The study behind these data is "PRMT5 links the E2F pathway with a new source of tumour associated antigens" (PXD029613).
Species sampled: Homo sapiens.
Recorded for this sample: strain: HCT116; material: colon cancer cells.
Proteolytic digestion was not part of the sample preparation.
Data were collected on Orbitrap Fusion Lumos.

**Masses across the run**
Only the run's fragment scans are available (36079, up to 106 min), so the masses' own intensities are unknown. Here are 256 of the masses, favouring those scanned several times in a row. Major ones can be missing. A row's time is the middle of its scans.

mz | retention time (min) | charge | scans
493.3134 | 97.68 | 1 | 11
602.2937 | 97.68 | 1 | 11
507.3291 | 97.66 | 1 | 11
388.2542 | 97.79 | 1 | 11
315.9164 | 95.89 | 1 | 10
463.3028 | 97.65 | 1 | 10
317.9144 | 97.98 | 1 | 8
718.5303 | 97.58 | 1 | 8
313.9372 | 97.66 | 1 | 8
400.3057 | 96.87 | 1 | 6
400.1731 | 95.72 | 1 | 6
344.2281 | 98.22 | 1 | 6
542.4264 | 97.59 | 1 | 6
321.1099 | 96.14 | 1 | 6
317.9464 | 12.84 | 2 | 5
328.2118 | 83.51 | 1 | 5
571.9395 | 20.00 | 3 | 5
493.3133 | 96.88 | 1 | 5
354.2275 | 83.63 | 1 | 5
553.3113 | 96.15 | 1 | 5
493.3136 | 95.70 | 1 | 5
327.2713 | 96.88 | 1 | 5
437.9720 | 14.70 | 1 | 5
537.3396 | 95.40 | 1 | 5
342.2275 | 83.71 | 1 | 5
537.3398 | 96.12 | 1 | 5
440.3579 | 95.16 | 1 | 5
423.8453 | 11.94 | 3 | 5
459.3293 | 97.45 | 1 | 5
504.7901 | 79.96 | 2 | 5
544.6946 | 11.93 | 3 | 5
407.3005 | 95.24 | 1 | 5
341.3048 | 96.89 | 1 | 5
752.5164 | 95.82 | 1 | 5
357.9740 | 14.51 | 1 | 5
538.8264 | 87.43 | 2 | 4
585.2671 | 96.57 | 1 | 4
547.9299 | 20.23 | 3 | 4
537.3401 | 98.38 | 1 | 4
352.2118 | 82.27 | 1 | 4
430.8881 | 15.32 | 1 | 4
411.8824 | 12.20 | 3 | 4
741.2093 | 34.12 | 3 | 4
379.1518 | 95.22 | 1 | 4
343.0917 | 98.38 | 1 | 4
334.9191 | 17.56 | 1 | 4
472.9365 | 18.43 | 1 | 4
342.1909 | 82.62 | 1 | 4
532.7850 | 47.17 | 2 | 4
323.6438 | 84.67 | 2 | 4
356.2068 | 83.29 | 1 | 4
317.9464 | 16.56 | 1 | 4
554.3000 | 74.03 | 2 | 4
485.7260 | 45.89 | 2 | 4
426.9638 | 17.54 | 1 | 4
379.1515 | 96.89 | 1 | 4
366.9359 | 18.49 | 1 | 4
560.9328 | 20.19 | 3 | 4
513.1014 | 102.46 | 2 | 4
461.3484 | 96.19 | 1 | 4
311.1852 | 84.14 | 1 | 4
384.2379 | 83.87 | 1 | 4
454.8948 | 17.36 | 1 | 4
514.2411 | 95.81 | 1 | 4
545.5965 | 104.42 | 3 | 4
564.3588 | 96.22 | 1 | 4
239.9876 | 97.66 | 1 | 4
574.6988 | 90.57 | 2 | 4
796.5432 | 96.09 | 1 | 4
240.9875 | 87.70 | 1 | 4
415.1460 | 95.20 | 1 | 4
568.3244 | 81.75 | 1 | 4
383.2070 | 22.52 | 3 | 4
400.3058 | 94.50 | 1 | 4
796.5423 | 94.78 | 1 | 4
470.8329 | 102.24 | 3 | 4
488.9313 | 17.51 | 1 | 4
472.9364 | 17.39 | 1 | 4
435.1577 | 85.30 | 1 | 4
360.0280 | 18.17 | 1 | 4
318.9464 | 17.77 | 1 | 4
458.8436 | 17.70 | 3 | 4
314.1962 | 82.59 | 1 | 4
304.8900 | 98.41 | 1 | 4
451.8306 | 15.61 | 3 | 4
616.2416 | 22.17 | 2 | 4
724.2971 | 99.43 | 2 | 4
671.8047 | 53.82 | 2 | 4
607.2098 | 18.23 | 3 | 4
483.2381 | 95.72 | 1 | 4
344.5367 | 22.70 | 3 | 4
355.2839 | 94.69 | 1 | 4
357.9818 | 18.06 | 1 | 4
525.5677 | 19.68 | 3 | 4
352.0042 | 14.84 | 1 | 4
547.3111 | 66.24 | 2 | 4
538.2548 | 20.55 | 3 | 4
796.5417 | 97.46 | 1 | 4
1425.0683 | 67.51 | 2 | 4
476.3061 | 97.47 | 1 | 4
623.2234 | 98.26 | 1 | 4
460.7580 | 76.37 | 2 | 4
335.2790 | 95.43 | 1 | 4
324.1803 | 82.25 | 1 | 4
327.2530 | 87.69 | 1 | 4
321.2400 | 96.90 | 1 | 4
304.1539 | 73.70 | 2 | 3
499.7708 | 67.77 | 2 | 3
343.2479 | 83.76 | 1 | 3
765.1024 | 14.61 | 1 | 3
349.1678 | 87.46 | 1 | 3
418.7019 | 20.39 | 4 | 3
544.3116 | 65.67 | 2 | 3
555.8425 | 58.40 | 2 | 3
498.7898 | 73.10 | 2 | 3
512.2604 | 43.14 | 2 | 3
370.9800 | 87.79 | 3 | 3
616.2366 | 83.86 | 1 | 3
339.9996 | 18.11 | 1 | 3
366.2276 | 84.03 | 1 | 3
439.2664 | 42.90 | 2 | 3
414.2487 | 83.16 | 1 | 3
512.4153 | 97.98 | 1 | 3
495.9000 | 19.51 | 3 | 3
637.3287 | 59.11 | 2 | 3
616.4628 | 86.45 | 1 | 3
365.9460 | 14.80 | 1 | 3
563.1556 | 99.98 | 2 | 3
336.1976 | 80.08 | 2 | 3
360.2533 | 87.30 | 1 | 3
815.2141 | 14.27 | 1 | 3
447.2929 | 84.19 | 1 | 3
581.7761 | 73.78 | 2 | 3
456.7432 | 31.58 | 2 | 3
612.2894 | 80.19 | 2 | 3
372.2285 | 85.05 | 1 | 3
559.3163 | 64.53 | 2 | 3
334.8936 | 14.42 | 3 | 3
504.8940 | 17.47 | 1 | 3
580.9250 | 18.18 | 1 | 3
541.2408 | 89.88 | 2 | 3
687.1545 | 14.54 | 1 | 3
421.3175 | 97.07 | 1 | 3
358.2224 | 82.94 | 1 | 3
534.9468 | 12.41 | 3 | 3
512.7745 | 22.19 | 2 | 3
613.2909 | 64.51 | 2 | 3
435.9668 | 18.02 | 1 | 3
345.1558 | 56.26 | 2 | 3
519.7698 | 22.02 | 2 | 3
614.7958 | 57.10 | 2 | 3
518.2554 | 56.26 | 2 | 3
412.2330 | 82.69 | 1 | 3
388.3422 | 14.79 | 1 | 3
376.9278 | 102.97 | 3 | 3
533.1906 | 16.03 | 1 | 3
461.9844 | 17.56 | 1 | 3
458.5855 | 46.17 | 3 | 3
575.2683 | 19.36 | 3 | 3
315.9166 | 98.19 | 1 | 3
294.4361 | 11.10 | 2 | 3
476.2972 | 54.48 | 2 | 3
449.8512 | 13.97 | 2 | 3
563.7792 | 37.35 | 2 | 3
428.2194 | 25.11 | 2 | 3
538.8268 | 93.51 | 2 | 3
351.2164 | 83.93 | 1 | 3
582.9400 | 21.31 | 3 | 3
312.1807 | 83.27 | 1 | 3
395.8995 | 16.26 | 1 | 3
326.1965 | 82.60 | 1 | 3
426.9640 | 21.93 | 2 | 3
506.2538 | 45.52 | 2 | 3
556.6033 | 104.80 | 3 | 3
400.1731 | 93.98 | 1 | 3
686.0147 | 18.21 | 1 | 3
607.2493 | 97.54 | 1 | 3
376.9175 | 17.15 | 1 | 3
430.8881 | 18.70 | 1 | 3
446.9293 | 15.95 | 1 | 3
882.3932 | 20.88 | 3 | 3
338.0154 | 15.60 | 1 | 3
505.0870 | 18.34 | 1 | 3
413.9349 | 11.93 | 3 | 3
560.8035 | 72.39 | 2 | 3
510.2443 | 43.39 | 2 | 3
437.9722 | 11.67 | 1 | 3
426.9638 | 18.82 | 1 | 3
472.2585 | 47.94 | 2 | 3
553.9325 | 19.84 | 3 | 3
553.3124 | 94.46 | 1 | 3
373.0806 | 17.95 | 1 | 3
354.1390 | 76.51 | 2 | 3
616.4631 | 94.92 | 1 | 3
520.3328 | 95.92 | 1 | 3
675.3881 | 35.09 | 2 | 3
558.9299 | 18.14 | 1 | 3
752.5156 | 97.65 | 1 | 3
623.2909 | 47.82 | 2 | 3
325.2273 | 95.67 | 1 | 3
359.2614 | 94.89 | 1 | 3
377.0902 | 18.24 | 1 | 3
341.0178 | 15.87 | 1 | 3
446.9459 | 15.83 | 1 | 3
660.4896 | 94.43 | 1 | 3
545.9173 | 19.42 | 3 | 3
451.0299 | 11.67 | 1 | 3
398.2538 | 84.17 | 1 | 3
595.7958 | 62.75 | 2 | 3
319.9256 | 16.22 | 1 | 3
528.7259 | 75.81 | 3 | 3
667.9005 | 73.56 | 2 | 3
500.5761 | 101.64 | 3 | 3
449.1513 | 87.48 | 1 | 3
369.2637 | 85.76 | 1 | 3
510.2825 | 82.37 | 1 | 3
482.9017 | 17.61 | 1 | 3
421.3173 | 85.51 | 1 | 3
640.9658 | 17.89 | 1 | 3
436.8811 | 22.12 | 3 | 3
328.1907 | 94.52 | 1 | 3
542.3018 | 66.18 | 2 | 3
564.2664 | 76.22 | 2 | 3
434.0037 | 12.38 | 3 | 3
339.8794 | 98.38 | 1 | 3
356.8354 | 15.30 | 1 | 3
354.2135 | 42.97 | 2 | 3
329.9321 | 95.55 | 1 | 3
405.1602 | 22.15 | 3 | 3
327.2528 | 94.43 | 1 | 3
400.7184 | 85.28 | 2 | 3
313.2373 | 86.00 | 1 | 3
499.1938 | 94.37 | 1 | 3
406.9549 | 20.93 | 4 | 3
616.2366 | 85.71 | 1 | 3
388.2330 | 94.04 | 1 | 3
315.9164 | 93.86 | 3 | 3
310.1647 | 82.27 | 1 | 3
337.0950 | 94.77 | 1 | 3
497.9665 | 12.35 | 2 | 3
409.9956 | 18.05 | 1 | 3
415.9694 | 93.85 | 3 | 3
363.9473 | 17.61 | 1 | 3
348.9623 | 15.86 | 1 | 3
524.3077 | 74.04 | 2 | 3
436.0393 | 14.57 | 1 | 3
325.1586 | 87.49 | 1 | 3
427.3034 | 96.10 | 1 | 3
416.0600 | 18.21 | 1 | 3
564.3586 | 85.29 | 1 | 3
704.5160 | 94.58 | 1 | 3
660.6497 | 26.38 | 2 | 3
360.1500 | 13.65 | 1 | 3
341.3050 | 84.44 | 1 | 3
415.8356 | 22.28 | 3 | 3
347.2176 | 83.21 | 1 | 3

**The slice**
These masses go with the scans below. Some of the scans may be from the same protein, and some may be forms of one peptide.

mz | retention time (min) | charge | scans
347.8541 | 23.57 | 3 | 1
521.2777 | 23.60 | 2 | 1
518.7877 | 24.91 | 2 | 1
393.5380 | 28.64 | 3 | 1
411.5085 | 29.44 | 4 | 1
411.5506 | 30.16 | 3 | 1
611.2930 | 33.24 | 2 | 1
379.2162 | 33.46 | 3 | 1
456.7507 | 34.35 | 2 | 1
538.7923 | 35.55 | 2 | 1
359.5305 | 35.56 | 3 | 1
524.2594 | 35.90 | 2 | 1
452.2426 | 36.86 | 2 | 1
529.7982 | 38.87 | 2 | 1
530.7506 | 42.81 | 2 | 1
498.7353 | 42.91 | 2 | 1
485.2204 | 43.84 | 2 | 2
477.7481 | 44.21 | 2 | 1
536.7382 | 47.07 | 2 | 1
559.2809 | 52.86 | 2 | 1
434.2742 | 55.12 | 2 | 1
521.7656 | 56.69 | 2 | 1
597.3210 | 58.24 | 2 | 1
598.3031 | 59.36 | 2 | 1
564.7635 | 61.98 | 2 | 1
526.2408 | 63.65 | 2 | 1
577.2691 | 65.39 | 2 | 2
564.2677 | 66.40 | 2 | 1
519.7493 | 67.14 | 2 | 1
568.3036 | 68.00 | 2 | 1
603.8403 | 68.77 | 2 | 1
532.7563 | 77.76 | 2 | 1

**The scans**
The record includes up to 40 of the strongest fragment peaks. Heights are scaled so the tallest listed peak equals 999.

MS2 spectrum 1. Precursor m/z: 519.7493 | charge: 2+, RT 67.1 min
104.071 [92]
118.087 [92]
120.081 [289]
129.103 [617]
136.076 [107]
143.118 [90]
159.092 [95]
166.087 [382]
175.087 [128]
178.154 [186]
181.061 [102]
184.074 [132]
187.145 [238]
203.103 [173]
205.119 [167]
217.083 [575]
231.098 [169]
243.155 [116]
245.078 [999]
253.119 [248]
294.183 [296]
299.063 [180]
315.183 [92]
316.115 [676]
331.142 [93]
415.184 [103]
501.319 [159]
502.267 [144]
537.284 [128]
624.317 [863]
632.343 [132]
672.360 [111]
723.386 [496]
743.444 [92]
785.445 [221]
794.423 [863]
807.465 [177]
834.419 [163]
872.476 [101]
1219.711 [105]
Interpreted peaks: y1 166.087; y2 294.183; y4 537.284; y5 624.317; y6 723.386; y7 794.423; b2 245.078; b3 316.115; b4 415.184; a2 217.083; internal WK 315.183; internal SGW 331.142; F immonium 120.081; W immonium 159.092
Leading candidate: DEAVSGWKF, 0.99

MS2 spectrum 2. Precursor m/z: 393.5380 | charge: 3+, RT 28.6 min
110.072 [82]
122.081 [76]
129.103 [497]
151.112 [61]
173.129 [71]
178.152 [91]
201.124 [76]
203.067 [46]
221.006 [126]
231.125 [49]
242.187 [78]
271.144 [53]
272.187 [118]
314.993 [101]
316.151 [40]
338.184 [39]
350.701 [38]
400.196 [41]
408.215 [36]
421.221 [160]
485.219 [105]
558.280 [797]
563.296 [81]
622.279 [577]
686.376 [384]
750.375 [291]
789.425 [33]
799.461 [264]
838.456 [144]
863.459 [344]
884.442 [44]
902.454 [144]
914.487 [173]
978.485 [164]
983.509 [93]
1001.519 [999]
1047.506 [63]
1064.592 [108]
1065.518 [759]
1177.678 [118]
Interpreted peaks: y2 338.184; y3 485.219; y4 622.279; y5 750.375; y6 863.459; y7 978.485; y8 1065.518; b2 201.124; b3 316.151; b7++ 421.221; y4-CH4SO 558.280; y5-CH4SO 686.376; y6-CH4SO 799.461; y7-CH4SO 914.487; y8-CH4SO 1001.519; y8-H2O 1047.506; a2 173.129; H immonium 110.072
Leading candidate: LSDLKHM(+15.99)RY, 0.99

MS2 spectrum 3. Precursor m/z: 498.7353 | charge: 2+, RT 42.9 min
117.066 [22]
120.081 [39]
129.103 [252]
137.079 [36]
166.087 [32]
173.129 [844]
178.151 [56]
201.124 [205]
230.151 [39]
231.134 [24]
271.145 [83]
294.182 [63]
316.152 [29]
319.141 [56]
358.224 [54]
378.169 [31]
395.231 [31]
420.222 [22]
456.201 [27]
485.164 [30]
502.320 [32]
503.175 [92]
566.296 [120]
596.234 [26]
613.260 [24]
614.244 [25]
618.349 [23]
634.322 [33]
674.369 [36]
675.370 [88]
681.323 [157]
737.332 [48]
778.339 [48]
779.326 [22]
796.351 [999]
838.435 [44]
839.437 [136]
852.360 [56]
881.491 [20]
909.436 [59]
Interpreted peaks: y1 166.087; y2 294.182; y3 395.231; y5 566.296; y6 681.323; y7 796.351; y8 909.436; b2 201.124; b3 316.152; y7-H2O 778.339; y7-NH3 779.326; a2 173.129; internal TK 230.151; F immonium 120.081
Leading candidate: SLDDGNTKF, 0.99

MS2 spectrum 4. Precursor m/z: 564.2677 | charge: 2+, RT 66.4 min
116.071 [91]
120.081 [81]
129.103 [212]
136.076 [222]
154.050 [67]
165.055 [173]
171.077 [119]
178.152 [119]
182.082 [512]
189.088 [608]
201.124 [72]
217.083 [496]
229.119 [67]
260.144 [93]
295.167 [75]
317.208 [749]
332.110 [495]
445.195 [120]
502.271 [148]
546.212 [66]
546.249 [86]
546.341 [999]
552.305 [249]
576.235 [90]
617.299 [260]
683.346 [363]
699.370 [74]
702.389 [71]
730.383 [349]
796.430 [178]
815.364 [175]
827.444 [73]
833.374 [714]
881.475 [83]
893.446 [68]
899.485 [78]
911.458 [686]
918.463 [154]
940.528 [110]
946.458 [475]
Interpreted peaks: y1 182.082; y2 295.167; y4 552.305; y5 683.346; y6 796.430; y7 911.458; b2 217.083; b3 332.110; b4 445.195; b5 576.235; b7 833.374; b8 946.458; y7-H2O 893.446; b7-H2O 815.364; a2 189.088; a8 918.463; internal DL-CO 201.124; internal DL 229.119; internal MK 260.144; internal LMKE 502.271; Y immonium 136.076
Leading candidate: SEDLMKELY, 0.99

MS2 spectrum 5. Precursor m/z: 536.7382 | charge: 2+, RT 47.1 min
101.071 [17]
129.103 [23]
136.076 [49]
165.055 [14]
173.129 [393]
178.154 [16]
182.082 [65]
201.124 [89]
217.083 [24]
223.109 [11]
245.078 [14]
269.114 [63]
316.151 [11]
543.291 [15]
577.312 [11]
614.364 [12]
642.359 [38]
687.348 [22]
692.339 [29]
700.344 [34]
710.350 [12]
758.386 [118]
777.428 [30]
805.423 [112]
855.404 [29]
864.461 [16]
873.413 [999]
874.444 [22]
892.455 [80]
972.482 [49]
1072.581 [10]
Interpreted peaks: y1 182.082; y6 700.344; b2 245.078; a2 217.083; Q immonium 101.071; Y immonium 136.076
Leading candidate: DEQPHIGNY, 0.90
Looks chimeric with: TVDARVYSY/2 at m/z 537.27, with b2 201.124; y2 269.114; b3 316.151; b5 543.291; b6 642.359; y5 687.348; y6 758.386; b7 805.423; y7 873.413; b8 892.455; y8 972.482

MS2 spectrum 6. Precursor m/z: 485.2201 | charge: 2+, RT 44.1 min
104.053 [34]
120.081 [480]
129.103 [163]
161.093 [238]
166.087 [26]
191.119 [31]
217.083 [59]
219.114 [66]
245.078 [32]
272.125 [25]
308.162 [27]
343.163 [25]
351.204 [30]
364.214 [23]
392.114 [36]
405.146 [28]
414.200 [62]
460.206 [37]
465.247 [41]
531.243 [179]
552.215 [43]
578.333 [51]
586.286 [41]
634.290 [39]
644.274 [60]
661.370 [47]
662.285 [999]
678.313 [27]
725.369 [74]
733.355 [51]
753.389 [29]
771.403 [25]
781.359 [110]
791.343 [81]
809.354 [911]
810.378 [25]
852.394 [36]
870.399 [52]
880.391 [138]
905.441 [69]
Interpreted peaks: y2 161.093; y3 308.162; b4 460.206; b5 531.243; b6 662.285; b7 809.354; b8 880.391; b6-H2O 644.274; b7-H2O 791.343; a6 634.290; a7 781.359; a8 852.394; internal FA-CO 191.119; internal ES 217.083; internal FA 219.114; internal SDAM 405.146; M immonium 104.053; F immonium 120.081
Leading candidate: KESDAMFAA, 0.99

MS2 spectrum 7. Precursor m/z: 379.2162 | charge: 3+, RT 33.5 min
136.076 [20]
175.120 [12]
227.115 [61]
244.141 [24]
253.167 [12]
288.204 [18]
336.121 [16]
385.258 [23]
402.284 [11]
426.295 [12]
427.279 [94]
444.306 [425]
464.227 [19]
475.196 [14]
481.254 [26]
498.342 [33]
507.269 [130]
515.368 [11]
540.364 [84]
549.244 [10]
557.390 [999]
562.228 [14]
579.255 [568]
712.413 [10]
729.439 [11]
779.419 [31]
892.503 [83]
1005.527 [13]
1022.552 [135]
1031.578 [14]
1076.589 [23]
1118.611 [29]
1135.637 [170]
Interpreted peaks: y2 288.204; y3 444.306; y4 557.390; y6 729.439; y7 892.503; b2 244.141; b4 464.227; b5 579.255; y3-H2O 426.295; y3-NH3 427.279; y4-NH3 540.364; y6-NH3 712.413; y8-NH3 1031.578; b2-NH3 227.115; b5-NH3 562.228; parent 1135.637; internal YGD 336.121; Y immonium 136.076
Leading candidate: SRYGDIRRL, 0.99

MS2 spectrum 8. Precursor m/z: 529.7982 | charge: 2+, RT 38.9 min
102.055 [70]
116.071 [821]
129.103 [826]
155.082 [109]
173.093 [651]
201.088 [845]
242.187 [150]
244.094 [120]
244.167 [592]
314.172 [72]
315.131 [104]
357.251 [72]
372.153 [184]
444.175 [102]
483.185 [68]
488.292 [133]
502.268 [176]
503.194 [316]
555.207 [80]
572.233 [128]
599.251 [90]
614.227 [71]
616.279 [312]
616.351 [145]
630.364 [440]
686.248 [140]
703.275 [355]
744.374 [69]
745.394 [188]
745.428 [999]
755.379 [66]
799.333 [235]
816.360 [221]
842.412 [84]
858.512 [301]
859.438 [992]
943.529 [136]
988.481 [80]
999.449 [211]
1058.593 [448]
Interpreted peaks: y1 116.071; y2 244.167; y6 745.428; y7 858.512; b2 201.088; b3 314.172; b8 943.529; y5-H2O 630.364; a2 173.093; parent 1058.593; internal PFEK 502.268; E immonium 102.055
Leading candidate: AEIPFEKKP, 0.85; else AEILM(+15.99)QKLP, 0.10
Looks chimeric with: AENEQMLKP/2 at m/z 530.26, with b3 315.131; y3 357.251; b4 444.175; y4 488.292; b5 572.233; y5 616.351; b6 703.275; y6 745.394; b7 816.360; y7 859.438; y8 988.481

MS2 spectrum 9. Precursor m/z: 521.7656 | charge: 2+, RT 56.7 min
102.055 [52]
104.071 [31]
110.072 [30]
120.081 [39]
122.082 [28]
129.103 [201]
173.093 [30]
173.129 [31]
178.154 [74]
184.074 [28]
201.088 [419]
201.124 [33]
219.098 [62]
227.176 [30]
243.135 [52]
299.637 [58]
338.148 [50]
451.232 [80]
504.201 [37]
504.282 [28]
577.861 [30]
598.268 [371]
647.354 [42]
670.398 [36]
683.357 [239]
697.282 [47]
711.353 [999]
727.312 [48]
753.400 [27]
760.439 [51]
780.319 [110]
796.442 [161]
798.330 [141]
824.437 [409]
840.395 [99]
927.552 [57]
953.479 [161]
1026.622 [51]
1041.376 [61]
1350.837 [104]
Interpreted peaks: y2 219.098; b2 201.088; b3 338.148; b4 451.232; b5 598.268; b5++ 299.637; b6 711.353; b7 824.437; b8 953.479; b6-CH4SO 647.354; b7-CH4SO 760.439; a2 173.093; a6 683.357; a7 796.442; internal LL 227.176; internal LE 243.135; E immonium 102.055; H immonium 110.072
Leading candidate: AEHLM(+15.99)LLEA, 0.99

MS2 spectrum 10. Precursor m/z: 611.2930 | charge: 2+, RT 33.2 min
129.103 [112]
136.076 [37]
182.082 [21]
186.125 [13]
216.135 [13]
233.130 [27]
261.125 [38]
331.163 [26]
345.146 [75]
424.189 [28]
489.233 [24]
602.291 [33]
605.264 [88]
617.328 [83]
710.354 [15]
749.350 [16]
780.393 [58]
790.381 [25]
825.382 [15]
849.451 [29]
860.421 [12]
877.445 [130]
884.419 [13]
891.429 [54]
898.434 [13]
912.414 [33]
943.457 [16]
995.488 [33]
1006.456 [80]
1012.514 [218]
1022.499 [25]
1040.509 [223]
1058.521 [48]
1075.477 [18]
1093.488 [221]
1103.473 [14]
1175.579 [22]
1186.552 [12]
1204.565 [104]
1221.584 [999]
Interpreted peaks: y1 182.082; y2 345.146; y4 605.264; y6 790.381; y7 891.429; y8 1006.456; y9 1093.488; b2 216.135; b3 331.163; b5 489.233; b6 617.328; b8 877.445; b9 1040.509; y9-H2O 1075.477; b8-NH3 860.421; b9-H2O 1022.499; a8 849.451; a9 1012.514; parent-H2O++ 602.291; parent 1221.584; internal PYY 424.189; Y immonium 136.076
Leading candidate: KSDTGKPYYY, 0.99

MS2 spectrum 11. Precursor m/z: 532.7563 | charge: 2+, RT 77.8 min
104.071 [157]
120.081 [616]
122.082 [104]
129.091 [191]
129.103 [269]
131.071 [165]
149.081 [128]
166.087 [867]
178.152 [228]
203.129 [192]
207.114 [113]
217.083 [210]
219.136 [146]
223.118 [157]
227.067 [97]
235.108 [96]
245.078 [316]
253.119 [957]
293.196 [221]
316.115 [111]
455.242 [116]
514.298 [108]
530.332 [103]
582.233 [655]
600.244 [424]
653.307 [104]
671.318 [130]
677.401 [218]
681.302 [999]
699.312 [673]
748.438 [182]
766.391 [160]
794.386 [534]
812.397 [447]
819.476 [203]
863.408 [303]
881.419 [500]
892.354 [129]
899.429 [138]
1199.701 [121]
Interpreted peaks: y1 166.087; y2 253.119; b2 245.078; b5 600.244; b6 699.312; b7 812.397; b8 899.429; y2-H2O 235.108; b2-H2O 227.067; b5-H2O 582.233; b6-H2O 681.302; b7-H2O 794.386; b8-H2O 881.419; a2 217.083; a6 671.318; internal FAHV 455.242; F immonium 120.081
Leading candidate: EDFAHVISF, 0.99
Looks chimeric with: DEAAFLERL/2 at m/z 532.27, with b3 316.115; y4 530.332; y5 677.401; y6 748.438; y7 819.476

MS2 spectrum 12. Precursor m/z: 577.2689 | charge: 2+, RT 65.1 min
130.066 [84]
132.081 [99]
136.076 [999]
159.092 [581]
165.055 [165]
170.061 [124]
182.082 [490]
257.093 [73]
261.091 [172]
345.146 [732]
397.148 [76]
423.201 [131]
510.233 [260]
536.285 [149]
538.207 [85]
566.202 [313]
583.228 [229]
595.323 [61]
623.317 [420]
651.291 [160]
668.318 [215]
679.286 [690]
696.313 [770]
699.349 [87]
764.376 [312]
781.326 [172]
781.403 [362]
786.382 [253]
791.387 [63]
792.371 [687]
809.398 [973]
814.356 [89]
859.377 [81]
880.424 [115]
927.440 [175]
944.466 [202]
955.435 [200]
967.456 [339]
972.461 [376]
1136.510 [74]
Interpreted peaks: y1 182.082; y2 345.146; y7 880.424; y8 967.456; b5 583.228; b6 696.313; b7 809.398; b8 972.461; b7-H2O 791.387; a6 668.318; a7 781.403; a8 944.466; internal SDGH 397.148; internal DGHL 423.201; Y immonium 136.076; W immonium 159.092
Leading candidate: WSDGHLIYY, 0.99

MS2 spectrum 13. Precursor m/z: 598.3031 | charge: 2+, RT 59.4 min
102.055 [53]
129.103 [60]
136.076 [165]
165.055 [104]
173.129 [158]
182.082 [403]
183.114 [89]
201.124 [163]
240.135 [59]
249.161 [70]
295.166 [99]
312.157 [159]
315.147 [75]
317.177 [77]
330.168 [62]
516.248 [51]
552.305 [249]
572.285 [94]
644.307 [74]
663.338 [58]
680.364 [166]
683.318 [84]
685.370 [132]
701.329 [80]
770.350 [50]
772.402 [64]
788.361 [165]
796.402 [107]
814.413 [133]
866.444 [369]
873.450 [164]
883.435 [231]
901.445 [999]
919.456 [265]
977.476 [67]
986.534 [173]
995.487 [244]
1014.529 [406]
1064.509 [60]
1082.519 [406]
Interpreted peaks: y1 182.082; y2 295.166; y4 552.305; y5 680.364; y6 866.444; y7 995.487; y8 1082.519; b2 201.124; b3 330.168; b4 516.248; b5 644.307; b6 772.402; b7 901.445; b8 1014.529; y5-NH3 663.338; y7-H2O 977.476; y8-H2O 1064.509; b2-H2O 183.114; b3-H2O 312.157; b7-H2O 883.435; a2 173.129; a7 873.450; a8 986.534; internal WQ 315.147; internal EWQK 572.285; E immonium 102.055; Y immonium 136.076
Leading candidate: LSEWQKELY, 0.99

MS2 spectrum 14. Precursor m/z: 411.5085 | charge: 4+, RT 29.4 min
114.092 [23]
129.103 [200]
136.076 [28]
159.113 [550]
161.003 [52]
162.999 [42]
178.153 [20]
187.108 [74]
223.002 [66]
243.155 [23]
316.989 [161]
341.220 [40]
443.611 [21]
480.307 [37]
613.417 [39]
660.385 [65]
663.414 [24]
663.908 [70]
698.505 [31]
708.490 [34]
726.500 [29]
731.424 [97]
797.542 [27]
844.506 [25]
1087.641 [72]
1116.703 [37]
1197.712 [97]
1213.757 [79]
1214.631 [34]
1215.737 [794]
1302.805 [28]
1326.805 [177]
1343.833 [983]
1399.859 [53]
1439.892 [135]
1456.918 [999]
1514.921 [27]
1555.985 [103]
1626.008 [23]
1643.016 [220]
Interpreted peaks: y3 341.220; y5 660.385; y6 731.424; y7 844.506; y10 1215.737; y11 1343.833; y12 1456.918; y13 1555.985; b2 187.108; b11 1302.805; b12 1399.859; y1-H2O 129.103; y11-NH3 1326.805; y11-H2O++ 663.414; y11-NH3++ 663.908; y12-NH3 1439.892; a2 159.113; parent 1643.016; Y immonium 136.076
Leading candidate: SVLKSRKLAYRPPK, 0.99

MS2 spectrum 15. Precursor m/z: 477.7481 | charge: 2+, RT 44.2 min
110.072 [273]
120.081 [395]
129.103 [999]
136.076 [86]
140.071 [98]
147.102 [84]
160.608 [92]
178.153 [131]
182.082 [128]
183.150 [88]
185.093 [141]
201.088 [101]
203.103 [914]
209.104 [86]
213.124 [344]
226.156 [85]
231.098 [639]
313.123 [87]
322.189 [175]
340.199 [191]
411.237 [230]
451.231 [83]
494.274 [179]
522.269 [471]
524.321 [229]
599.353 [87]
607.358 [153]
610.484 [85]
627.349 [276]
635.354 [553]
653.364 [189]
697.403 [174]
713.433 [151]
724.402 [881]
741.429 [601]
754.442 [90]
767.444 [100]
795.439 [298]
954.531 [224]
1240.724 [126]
Interpreted peaks: y3 340.199; y4 411.237; y5 524.321; y6 653.364; y7 724.402; b2 231.098; y3-H2O 322.189; y6-H2O 635.354; a2 203.103; internal EIAH 451.231; H immonium 110.072
Leading candidate: TEAEIAHIA, 0.99

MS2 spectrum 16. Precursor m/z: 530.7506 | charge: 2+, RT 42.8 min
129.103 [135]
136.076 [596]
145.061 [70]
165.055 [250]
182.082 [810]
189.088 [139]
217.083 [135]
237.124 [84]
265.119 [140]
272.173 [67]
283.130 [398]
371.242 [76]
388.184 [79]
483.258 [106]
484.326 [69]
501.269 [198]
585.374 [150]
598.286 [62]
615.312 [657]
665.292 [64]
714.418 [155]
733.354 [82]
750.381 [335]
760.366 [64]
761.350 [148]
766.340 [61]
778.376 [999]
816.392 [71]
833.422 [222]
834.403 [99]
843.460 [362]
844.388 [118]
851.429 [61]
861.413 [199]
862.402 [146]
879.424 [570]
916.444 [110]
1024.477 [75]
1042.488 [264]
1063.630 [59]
Interpreted peaks: y1 182.082; y2 283.130; y7 916.444; b2 145.061; b4 388.184; b5 501.269; b6 615.312; b7 778.376; b8 879.424; y2-H2O 265.119; b5-H2O 483.258; b6-NH3 598.286; b7-H2O 760.366; b7-NH3 761.350; b8-H2O 861.413; b8-NH3 862.402; a7 750.381; a8 851.429; Y immonium 136.076
Leading candidate: GSDKINYTY, 0.99

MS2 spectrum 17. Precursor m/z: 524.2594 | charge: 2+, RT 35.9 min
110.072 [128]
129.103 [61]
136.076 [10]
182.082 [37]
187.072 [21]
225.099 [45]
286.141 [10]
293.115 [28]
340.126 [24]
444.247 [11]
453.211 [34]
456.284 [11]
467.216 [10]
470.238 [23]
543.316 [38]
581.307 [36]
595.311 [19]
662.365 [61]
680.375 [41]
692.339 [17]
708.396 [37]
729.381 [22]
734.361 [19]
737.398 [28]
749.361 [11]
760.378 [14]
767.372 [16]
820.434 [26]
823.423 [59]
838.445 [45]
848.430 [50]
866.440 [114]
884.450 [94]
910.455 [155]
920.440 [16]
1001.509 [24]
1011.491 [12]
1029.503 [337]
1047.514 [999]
Interpreted peaks: y1 182.082; y4 467.216; y5 595.311; y6 708.396; y7 823.423; y8 910.455; b2 225.099; b3 340.126; b4 453.211; b5 581.307; b6 680.375; b7 737.398; b8 866.440; y2-H2O 293.115; b6-H2O 662.365; b8-H2O 848.430; a8 838.445; parent 1047.514; internal VGE 286.141; internal SDLK 444.247; internal DLKV 456.284; H immonium 110.072; Y immonium 136.076
Leading candidate: HSDLKVGEY, 0.99

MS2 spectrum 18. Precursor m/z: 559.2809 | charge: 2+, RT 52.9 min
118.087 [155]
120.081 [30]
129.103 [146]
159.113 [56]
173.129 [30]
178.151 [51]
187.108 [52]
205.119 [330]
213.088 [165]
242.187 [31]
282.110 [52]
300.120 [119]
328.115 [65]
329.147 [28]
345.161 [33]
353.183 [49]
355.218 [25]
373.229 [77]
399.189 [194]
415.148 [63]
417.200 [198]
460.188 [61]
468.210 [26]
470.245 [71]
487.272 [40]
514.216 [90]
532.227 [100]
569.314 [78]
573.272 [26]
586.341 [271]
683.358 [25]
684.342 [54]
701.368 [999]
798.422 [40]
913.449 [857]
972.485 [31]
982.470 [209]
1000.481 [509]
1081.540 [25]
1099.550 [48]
Interpreted peaks: y1 118.087; y2 205.119; y4 417.200; y5 532.227; b2 242.187; b3 373.229; b4 487.272; b5 586.341; b6 701.368; b7 798.422; b8 913.449; b9 1000.481; y2-H2O 187.108; y4-H2O 399.189; y5-H2O 514.216; b3-H2O 355.218; b4-NH3 470.245; b5-NH3 569.314; b6-H2O 683.358; b6-NH3 684.342; b9-H2O 982.470; a9 972.485; internal DP 213.088; internal PDS-H2O 282.110; internal PDS 300.120; internal DPD 328.115; internal NVD 329.147; internal MNV 345.161; internal DPDS 415.148; internal MNVD 460.188
Leading candidate: KLMNVDPDSV, 0.99

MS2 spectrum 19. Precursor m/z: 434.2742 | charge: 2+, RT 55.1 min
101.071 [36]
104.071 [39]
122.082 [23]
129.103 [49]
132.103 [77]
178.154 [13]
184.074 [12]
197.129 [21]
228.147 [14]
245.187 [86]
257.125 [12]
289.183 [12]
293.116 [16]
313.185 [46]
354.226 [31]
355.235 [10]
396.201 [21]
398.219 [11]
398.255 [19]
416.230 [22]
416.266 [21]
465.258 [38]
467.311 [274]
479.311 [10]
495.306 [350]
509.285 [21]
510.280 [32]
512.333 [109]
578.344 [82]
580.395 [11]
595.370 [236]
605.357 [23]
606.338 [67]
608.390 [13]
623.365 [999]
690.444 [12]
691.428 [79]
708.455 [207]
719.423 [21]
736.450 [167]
Interpreted peaks: y1 132.103; y2 245.187; b2 228.147; b5 495.306; b6 623.365; b7 736.450; y3-H2O 355.235; b6-H2O 605.357; b6-NH3 606.338; b7-NH3 719.423; a5 467.311; a6 595.370; a7 708.455; Q immonium 101.071
Leading candidate: ARGPIQIL, 0.95

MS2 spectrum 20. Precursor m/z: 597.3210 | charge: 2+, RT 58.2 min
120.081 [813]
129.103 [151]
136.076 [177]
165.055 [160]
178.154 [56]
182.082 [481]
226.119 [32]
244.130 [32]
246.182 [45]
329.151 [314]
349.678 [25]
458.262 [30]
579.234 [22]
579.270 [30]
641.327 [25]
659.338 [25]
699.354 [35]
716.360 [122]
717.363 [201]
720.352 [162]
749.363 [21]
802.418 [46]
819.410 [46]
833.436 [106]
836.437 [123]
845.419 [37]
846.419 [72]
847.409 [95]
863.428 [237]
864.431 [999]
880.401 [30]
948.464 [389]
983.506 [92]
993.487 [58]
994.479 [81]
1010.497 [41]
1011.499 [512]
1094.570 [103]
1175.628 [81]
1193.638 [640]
Interpreted peaks: y2 246.182; b6 720.352; b7 833.436; b8 948.464; parent 1193.638; F immonium 120.081
Leading candidate: RMFIGDLDKV, 0.90

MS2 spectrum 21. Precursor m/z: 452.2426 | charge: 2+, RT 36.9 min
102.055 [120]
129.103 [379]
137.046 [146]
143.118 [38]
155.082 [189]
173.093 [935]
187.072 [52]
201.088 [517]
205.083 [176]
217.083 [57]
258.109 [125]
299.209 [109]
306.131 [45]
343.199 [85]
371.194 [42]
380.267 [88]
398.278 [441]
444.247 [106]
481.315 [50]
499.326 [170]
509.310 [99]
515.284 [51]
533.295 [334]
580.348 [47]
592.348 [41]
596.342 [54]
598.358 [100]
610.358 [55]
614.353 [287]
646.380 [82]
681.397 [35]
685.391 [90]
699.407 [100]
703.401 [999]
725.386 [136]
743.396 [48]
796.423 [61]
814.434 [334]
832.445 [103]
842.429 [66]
Interpreted peaks: y2 205.083; y3 306.131; y5 533.295; y6 646.380; y7 703.401; y8 832.445; b2 201.088; b3 258.109; b4 371.194; b6 598.358; b7 699.407; b8 814.434; y2-H2O 187.072; y5-H2O 515.284; y7-H2O 685.391; y7-H2O++ 343.199; b6-H2O 580.348; b7-H2O 681.397; b8-H2O 796.423; a2 173.093; internal TD 217.083; internal GIK 299.209; internal GIKV 398.278; internal KVTD 444.247; E immonium 102.055
Leading candidate: AEGIKVTDA, 0.99

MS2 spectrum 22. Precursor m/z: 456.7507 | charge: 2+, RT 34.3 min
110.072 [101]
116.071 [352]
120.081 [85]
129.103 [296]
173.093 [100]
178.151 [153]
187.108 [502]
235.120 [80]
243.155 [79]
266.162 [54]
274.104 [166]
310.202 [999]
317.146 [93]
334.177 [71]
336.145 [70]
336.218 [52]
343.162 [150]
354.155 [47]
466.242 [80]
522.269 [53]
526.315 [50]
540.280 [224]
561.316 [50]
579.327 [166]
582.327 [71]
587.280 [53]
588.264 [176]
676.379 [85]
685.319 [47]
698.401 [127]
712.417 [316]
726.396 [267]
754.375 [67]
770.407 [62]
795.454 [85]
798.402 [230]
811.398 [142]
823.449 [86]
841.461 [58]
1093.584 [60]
Interpreted peaks: y2 187.108; y3 334.177; y6 712.417; y7 841.461; b4 466.242; b5 579.327; b6 726.396; b7 823.449; b5-H2O 561.316; a2 173.093; a6 698.401; a7 795.454; internal HKIF 526.315; H immonium 110.072; F immonium 120.081
Leading candidate: AEHKIFPA, 0.99

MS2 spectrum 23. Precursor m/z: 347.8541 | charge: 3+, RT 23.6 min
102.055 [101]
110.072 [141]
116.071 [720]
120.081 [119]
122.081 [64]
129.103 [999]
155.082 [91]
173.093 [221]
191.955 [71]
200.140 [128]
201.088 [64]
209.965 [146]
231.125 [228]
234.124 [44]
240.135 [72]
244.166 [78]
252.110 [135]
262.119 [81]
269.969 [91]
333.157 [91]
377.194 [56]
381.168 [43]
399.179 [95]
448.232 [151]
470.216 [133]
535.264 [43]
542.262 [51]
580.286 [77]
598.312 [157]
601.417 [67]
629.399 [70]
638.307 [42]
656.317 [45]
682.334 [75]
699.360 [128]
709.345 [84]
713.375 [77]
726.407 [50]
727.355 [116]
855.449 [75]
Interpreted peaks: y1 116.071; y2 244.166; y6 713.375; b2 201.088; b5 580.286; b6 727.355; b4-H2O 448.232; b6-H2O 709.345; a2 173.093; a6 699.360; internal NFA 333.157; internal HNF 399.179; internal HNFA 470.216; E immonium 102.055; H immonium 110.072; F immonium 120.081
Leading candidate: AEKHNFAKP, 0.99

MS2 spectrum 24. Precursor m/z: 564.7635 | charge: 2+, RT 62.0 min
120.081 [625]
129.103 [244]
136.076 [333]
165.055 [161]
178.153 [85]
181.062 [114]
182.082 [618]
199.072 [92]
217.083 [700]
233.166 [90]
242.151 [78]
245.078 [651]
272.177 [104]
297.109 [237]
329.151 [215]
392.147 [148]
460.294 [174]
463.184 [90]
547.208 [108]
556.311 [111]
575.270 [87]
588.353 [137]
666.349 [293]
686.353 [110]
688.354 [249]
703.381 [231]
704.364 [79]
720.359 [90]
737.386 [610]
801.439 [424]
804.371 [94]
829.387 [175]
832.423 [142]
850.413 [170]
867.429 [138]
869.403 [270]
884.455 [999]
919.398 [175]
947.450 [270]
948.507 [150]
Interpreted peaks: y1 182.082; y2 297.109; y5 666.349; y6 737.386; y7 884.455; b2 245.078; b3 392.147; b4 463.184; b6 704.364; b7 832.423; b8 947.450; y6-NH3 720.359; y7-NH3 867.429; b6-H2O 686.353; a2 217.083; internal LQ 242.151; internal FAKL 460.294; F immonium 120.081; Y immonium 136.076
Leading candidate: DEFAKLQDY, 0.99

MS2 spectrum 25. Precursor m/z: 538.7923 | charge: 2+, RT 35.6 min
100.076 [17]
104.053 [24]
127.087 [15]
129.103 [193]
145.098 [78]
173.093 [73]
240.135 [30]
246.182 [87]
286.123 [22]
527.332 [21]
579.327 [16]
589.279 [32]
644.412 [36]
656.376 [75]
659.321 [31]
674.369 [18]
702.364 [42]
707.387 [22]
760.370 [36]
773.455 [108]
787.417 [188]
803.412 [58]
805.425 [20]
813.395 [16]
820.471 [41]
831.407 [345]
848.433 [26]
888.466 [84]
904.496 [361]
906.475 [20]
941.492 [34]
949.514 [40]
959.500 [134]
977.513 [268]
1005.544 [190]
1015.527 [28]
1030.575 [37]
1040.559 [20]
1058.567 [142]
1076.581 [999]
Interpreted peaks: y2 246.182; y5 644.412; y6 773.455; y7 904.496; y8 1005.544; b2 173.093; b5 589.279; b6 702.364; b7 831.407; b8 959.500; y1-H2O 100.076; b3-H2O 286.123; b7-H2O 813.395; b8-H2O 941.492; a2 145.098; a6 674.369; a7 803.412; parent 1076.581; internal RLEK 527.332; M immonium 104.053
Leading candidate: ATMERLEKV, 0.99

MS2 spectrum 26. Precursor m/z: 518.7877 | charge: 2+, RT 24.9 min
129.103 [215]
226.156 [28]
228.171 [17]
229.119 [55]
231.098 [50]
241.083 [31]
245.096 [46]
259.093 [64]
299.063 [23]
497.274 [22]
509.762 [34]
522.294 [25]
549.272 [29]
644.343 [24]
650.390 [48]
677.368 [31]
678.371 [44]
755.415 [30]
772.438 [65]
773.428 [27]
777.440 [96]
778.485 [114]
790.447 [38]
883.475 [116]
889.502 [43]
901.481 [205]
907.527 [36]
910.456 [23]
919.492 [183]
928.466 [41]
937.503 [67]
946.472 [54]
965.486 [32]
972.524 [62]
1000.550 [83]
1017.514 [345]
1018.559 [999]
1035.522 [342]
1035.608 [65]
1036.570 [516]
Interpreted peaks: y4 522.294; y5 650.390; y6 778.485; y7 907.527; b2 259.093; b6 790.447; b7 919.492; y2-H2O 229.119; b2-H2O 241.083; b4-H2O 497.274; b5-H2O 644.343; b6-H2O 772.438; b6-NH3 773.428; b7-H2O 901.481; a2 231.098; parent 1036.570
Leading candidate: EEKKFKEV, 0.99

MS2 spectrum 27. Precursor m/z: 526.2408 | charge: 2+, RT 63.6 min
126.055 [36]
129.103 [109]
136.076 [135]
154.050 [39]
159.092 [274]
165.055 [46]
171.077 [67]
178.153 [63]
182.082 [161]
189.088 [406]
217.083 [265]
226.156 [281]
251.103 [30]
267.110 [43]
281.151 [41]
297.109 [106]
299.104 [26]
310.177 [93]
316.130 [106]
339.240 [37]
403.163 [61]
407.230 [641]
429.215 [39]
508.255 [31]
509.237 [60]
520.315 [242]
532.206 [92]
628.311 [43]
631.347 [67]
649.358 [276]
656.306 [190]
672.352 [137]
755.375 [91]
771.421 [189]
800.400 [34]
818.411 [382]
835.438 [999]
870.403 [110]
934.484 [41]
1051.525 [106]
Interpreted peaks: y1 182.082; y2 297.109; b2 267.110; b4 509.237; b5 656.306; b6 755.375; b7 870.403; a5 628.311; Y immonium 136.076
Leading candidate: HELEFVDY, 0.90
Looks chimeric with: SEWELPKY/2 at m/z 526.26, with b2 217.083; y2 310.177; b3 403.163; y3 407.230; y4 520.315; b4 532.206; y5 649.358; y6 835.438

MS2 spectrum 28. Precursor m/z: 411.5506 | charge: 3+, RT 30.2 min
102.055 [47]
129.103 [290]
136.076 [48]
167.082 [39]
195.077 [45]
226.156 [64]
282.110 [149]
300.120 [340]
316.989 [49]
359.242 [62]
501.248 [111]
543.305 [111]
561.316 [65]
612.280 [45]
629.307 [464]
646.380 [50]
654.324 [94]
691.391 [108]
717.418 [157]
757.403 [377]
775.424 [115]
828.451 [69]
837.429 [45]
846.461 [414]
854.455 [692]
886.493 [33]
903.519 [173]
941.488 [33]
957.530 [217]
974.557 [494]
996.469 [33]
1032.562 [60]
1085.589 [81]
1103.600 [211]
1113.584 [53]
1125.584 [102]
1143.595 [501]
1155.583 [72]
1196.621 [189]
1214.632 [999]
Interpreted peaks: y6 717.418; y7 846.461; y8 974.557; y9 1103.600; b9 1143.595; y7-H2O 828.451; y8-NH3 957.530; y9-H2O 1085.589; b9-H2O 1125.584; a1 102.055
Leading candidate: EEKEKLKEEA, 0.95

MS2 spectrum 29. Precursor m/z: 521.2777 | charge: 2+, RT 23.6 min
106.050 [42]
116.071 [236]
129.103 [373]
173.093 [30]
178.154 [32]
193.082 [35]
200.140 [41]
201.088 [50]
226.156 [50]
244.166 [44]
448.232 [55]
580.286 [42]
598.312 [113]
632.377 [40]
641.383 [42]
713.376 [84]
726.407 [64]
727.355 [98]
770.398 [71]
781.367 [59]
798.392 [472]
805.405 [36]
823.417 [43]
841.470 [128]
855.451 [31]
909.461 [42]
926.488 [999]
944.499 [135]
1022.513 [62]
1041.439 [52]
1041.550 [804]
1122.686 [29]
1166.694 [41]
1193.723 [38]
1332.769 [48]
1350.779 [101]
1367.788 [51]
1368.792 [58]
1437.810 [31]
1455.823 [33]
Same neutral mass as scan 23, in a different charge state and at about the same time. Recurring here: that scan's b2, b5, b6, y1, y2 and y6.
Interpreted peaks: y1 116.071; y2 244.166; y6 713.376; y7 841.470; b2 201.088; b5 580.286; b6 727.355; b7 798.392; b8 926.488; y2-H2O 226.156; b4-H2O 448.232; b7-NH3 781.367; b8-NH3 909.461; a2 173.093; a7 770.398; parent 1041.550; internal AK 200.140
Leading candidate: AEKHNFAKP, 0.99

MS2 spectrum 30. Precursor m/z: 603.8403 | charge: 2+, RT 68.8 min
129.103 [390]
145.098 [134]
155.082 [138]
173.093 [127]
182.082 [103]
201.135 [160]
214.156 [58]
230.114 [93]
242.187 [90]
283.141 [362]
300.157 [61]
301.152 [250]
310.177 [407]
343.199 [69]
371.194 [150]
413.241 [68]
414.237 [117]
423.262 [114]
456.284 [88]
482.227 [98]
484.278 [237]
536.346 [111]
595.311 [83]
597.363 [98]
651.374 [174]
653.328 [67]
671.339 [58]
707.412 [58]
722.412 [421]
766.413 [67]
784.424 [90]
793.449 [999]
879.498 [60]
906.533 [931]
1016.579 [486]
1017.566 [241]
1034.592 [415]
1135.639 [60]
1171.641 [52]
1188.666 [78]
Interpreted peaks: y1 182.082; y2 310.177; y3 423.262; y4 536.346; y5 651.374; y6 722.412; y7 793.449; y8 906.533; y9 1034.592; y10 1135.639; b2 173.093; b3 301.152; b4 414.237; b7 671.339; b8 784.424; y9-H2O 1016.579; y9-NH3 1017.566; b2-H2O 155.082; b3-H2O 283.141; b7-H2O 653.328; b8-H2O 766.413; b9-H2O 879.498; a2 145.098; internal TQ 230.114; internal LK 242.187; internal ADL 300.157; internal TQL 343.199; internal LAAD 371.194; internal ADLL 413.241
Leading candidate: ATQLAADLLKY, 0.99

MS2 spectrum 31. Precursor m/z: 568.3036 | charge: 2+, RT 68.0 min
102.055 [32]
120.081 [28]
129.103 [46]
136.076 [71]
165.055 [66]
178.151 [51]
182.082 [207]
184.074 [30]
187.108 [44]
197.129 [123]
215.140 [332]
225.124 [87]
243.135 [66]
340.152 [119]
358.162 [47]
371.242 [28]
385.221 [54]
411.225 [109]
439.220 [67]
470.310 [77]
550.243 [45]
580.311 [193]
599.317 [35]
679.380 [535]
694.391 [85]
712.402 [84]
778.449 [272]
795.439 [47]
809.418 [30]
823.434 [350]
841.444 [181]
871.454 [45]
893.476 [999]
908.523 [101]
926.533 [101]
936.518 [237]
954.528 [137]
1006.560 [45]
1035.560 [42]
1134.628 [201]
Interpreted peaks: y1 182.082; y4 580.311; y5 679.380; y6 778.449; y7 893.476; y8 1006.560; b2 243.135; b3 358.162; b6 712.402; b7 841.444; b8 954.528; b2-H2O 225.124; b3-H2O 340.152; b4-H2O 439.220; b6-H2O 694.391; b7-H2O 823.434; b8-H2O 936.518; a1 102.055; a2 215.140; a8 926.533; internal VRE 385.221; Y immonium 136.076
Leading candidate: ELDVVREIY, 0.99

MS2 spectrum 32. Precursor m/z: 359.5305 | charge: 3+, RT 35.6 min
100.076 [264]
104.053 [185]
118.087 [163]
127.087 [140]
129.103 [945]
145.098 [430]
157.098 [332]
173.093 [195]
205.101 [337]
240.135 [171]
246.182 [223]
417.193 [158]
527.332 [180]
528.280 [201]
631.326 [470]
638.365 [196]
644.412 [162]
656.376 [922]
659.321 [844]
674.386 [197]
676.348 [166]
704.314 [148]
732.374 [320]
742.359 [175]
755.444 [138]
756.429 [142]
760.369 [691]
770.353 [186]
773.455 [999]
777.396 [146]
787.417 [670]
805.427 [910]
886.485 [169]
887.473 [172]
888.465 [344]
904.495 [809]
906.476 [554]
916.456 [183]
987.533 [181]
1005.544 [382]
Same neutral mass as scan 25, at another charge and at about the same time. Recurring here: scan 25's b2, y2, y5, y6, y7 and y8.
Interpreted peaks: y1 118.087; y2 246.182; y5 644.412; y6 773.455; y7 904.495; y8 1005.544; b2 173.093; y1-H2O 100.076; y6-H2O 755.444; y6-NH3 756.429; y7-H2O 886.485; y7-NH3 887.473; y8-H2O 987.533; a2 145.098; internal MER 417.193; internal RLEK 527.332; internal ERLE 528.280; M immonium 104.053
Leading candidate: ATMERLEKV, 0.99

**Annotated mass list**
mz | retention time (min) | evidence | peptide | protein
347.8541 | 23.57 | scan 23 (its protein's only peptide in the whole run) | AEKHNFAKP | THG1L (rests on one peptide)
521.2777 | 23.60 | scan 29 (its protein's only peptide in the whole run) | AEKHNFAKP | THG1L (rests on one peptide)
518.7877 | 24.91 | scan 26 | EEKKFKEV | DNAJC7
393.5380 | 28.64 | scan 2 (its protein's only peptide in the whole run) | LSDLKHM(+15.99)RY | HAUS6 (rests on one peptide)
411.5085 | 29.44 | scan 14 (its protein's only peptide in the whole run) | SVLKSRKLAYRPPK | CYC1 (rests on one peptide)
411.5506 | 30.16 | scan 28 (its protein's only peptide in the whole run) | EEKEKLKEEA | CHAF1A (rests on one peptide)
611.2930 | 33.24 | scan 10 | KSDTGKPYYY | PRPF40B
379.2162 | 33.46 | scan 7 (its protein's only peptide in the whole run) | SRYGDIRRL | SNRNP35 (rests on one peptide)
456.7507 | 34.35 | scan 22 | AEHKIFPA | GART
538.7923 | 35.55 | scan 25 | ATMERLEKV | CTNNAL1
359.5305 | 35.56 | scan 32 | ATMERLEKV | CTNNAL1
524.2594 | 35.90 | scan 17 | HSDLKVGEY | DICER1
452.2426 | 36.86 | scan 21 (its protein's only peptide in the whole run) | AEGIKVTDA | CDKN2AIP (rests on one peptide)
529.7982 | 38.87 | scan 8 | AEIPFEKKP | CDC5L
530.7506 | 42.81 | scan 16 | GSDKINYTY | NKRF
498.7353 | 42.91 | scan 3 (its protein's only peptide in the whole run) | SLDDGNTKF | GRB10 (rests on one peptide)
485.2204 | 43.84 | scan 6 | KESDAMFAA | HGS
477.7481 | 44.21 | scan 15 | TEAEIAHIA | FLOT1
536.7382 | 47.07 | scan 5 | DEQPHIGNY | MARK2 (or a close relative)
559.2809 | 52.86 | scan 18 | KLMNVDPDSV | GADD45B
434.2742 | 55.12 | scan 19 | ARGPIQIL | POLR2B
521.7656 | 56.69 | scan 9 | AEHLM(+15.99)LLEA | DCAF6
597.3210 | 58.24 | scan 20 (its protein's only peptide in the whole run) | RMFIGDLDKV | SHROOM2 (or a close relative) (rests on one peptide)
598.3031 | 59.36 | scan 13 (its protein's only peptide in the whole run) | LSEWQKELY | ZNF777 (rests on one peptide)
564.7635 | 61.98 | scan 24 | DEFAKLQDY | CIBAR1
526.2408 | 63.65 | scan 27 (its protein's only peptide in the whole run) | HELEFVDY | RAPGEFL1 (rests on one peptide)
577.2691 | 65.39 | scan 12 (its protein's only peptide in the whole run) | WSDGHLIYY | PLEKHB2 (rests on one peptide)
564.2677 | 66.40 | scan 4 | SEDLMKELY | GGA1
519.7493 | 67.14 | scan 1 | DEAVSGWKF | USP9X (or a close relative)
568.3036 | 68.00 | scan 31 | ELDVVREIY | FMNL2
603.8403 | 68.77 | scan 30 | ATQLAADLLKY | CTNNAL1
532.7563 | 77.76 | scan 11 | EDFAHVISF | PRPF40B

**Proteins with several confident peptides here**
- Scans 10 and 11: 2 peptides of Pre-mRNA-processing factor 40 homolog B (PRPF40B, Q6NWY9). These scans cover residues 143-152 and 580-588 of its 871 residues.
- Scans 25, 30 and 32: 2 peptides of Alpha-catulin (CTNNAL1, Q9UBT7). These scans cover residues 176-184 and 401-411 of its 734 residues.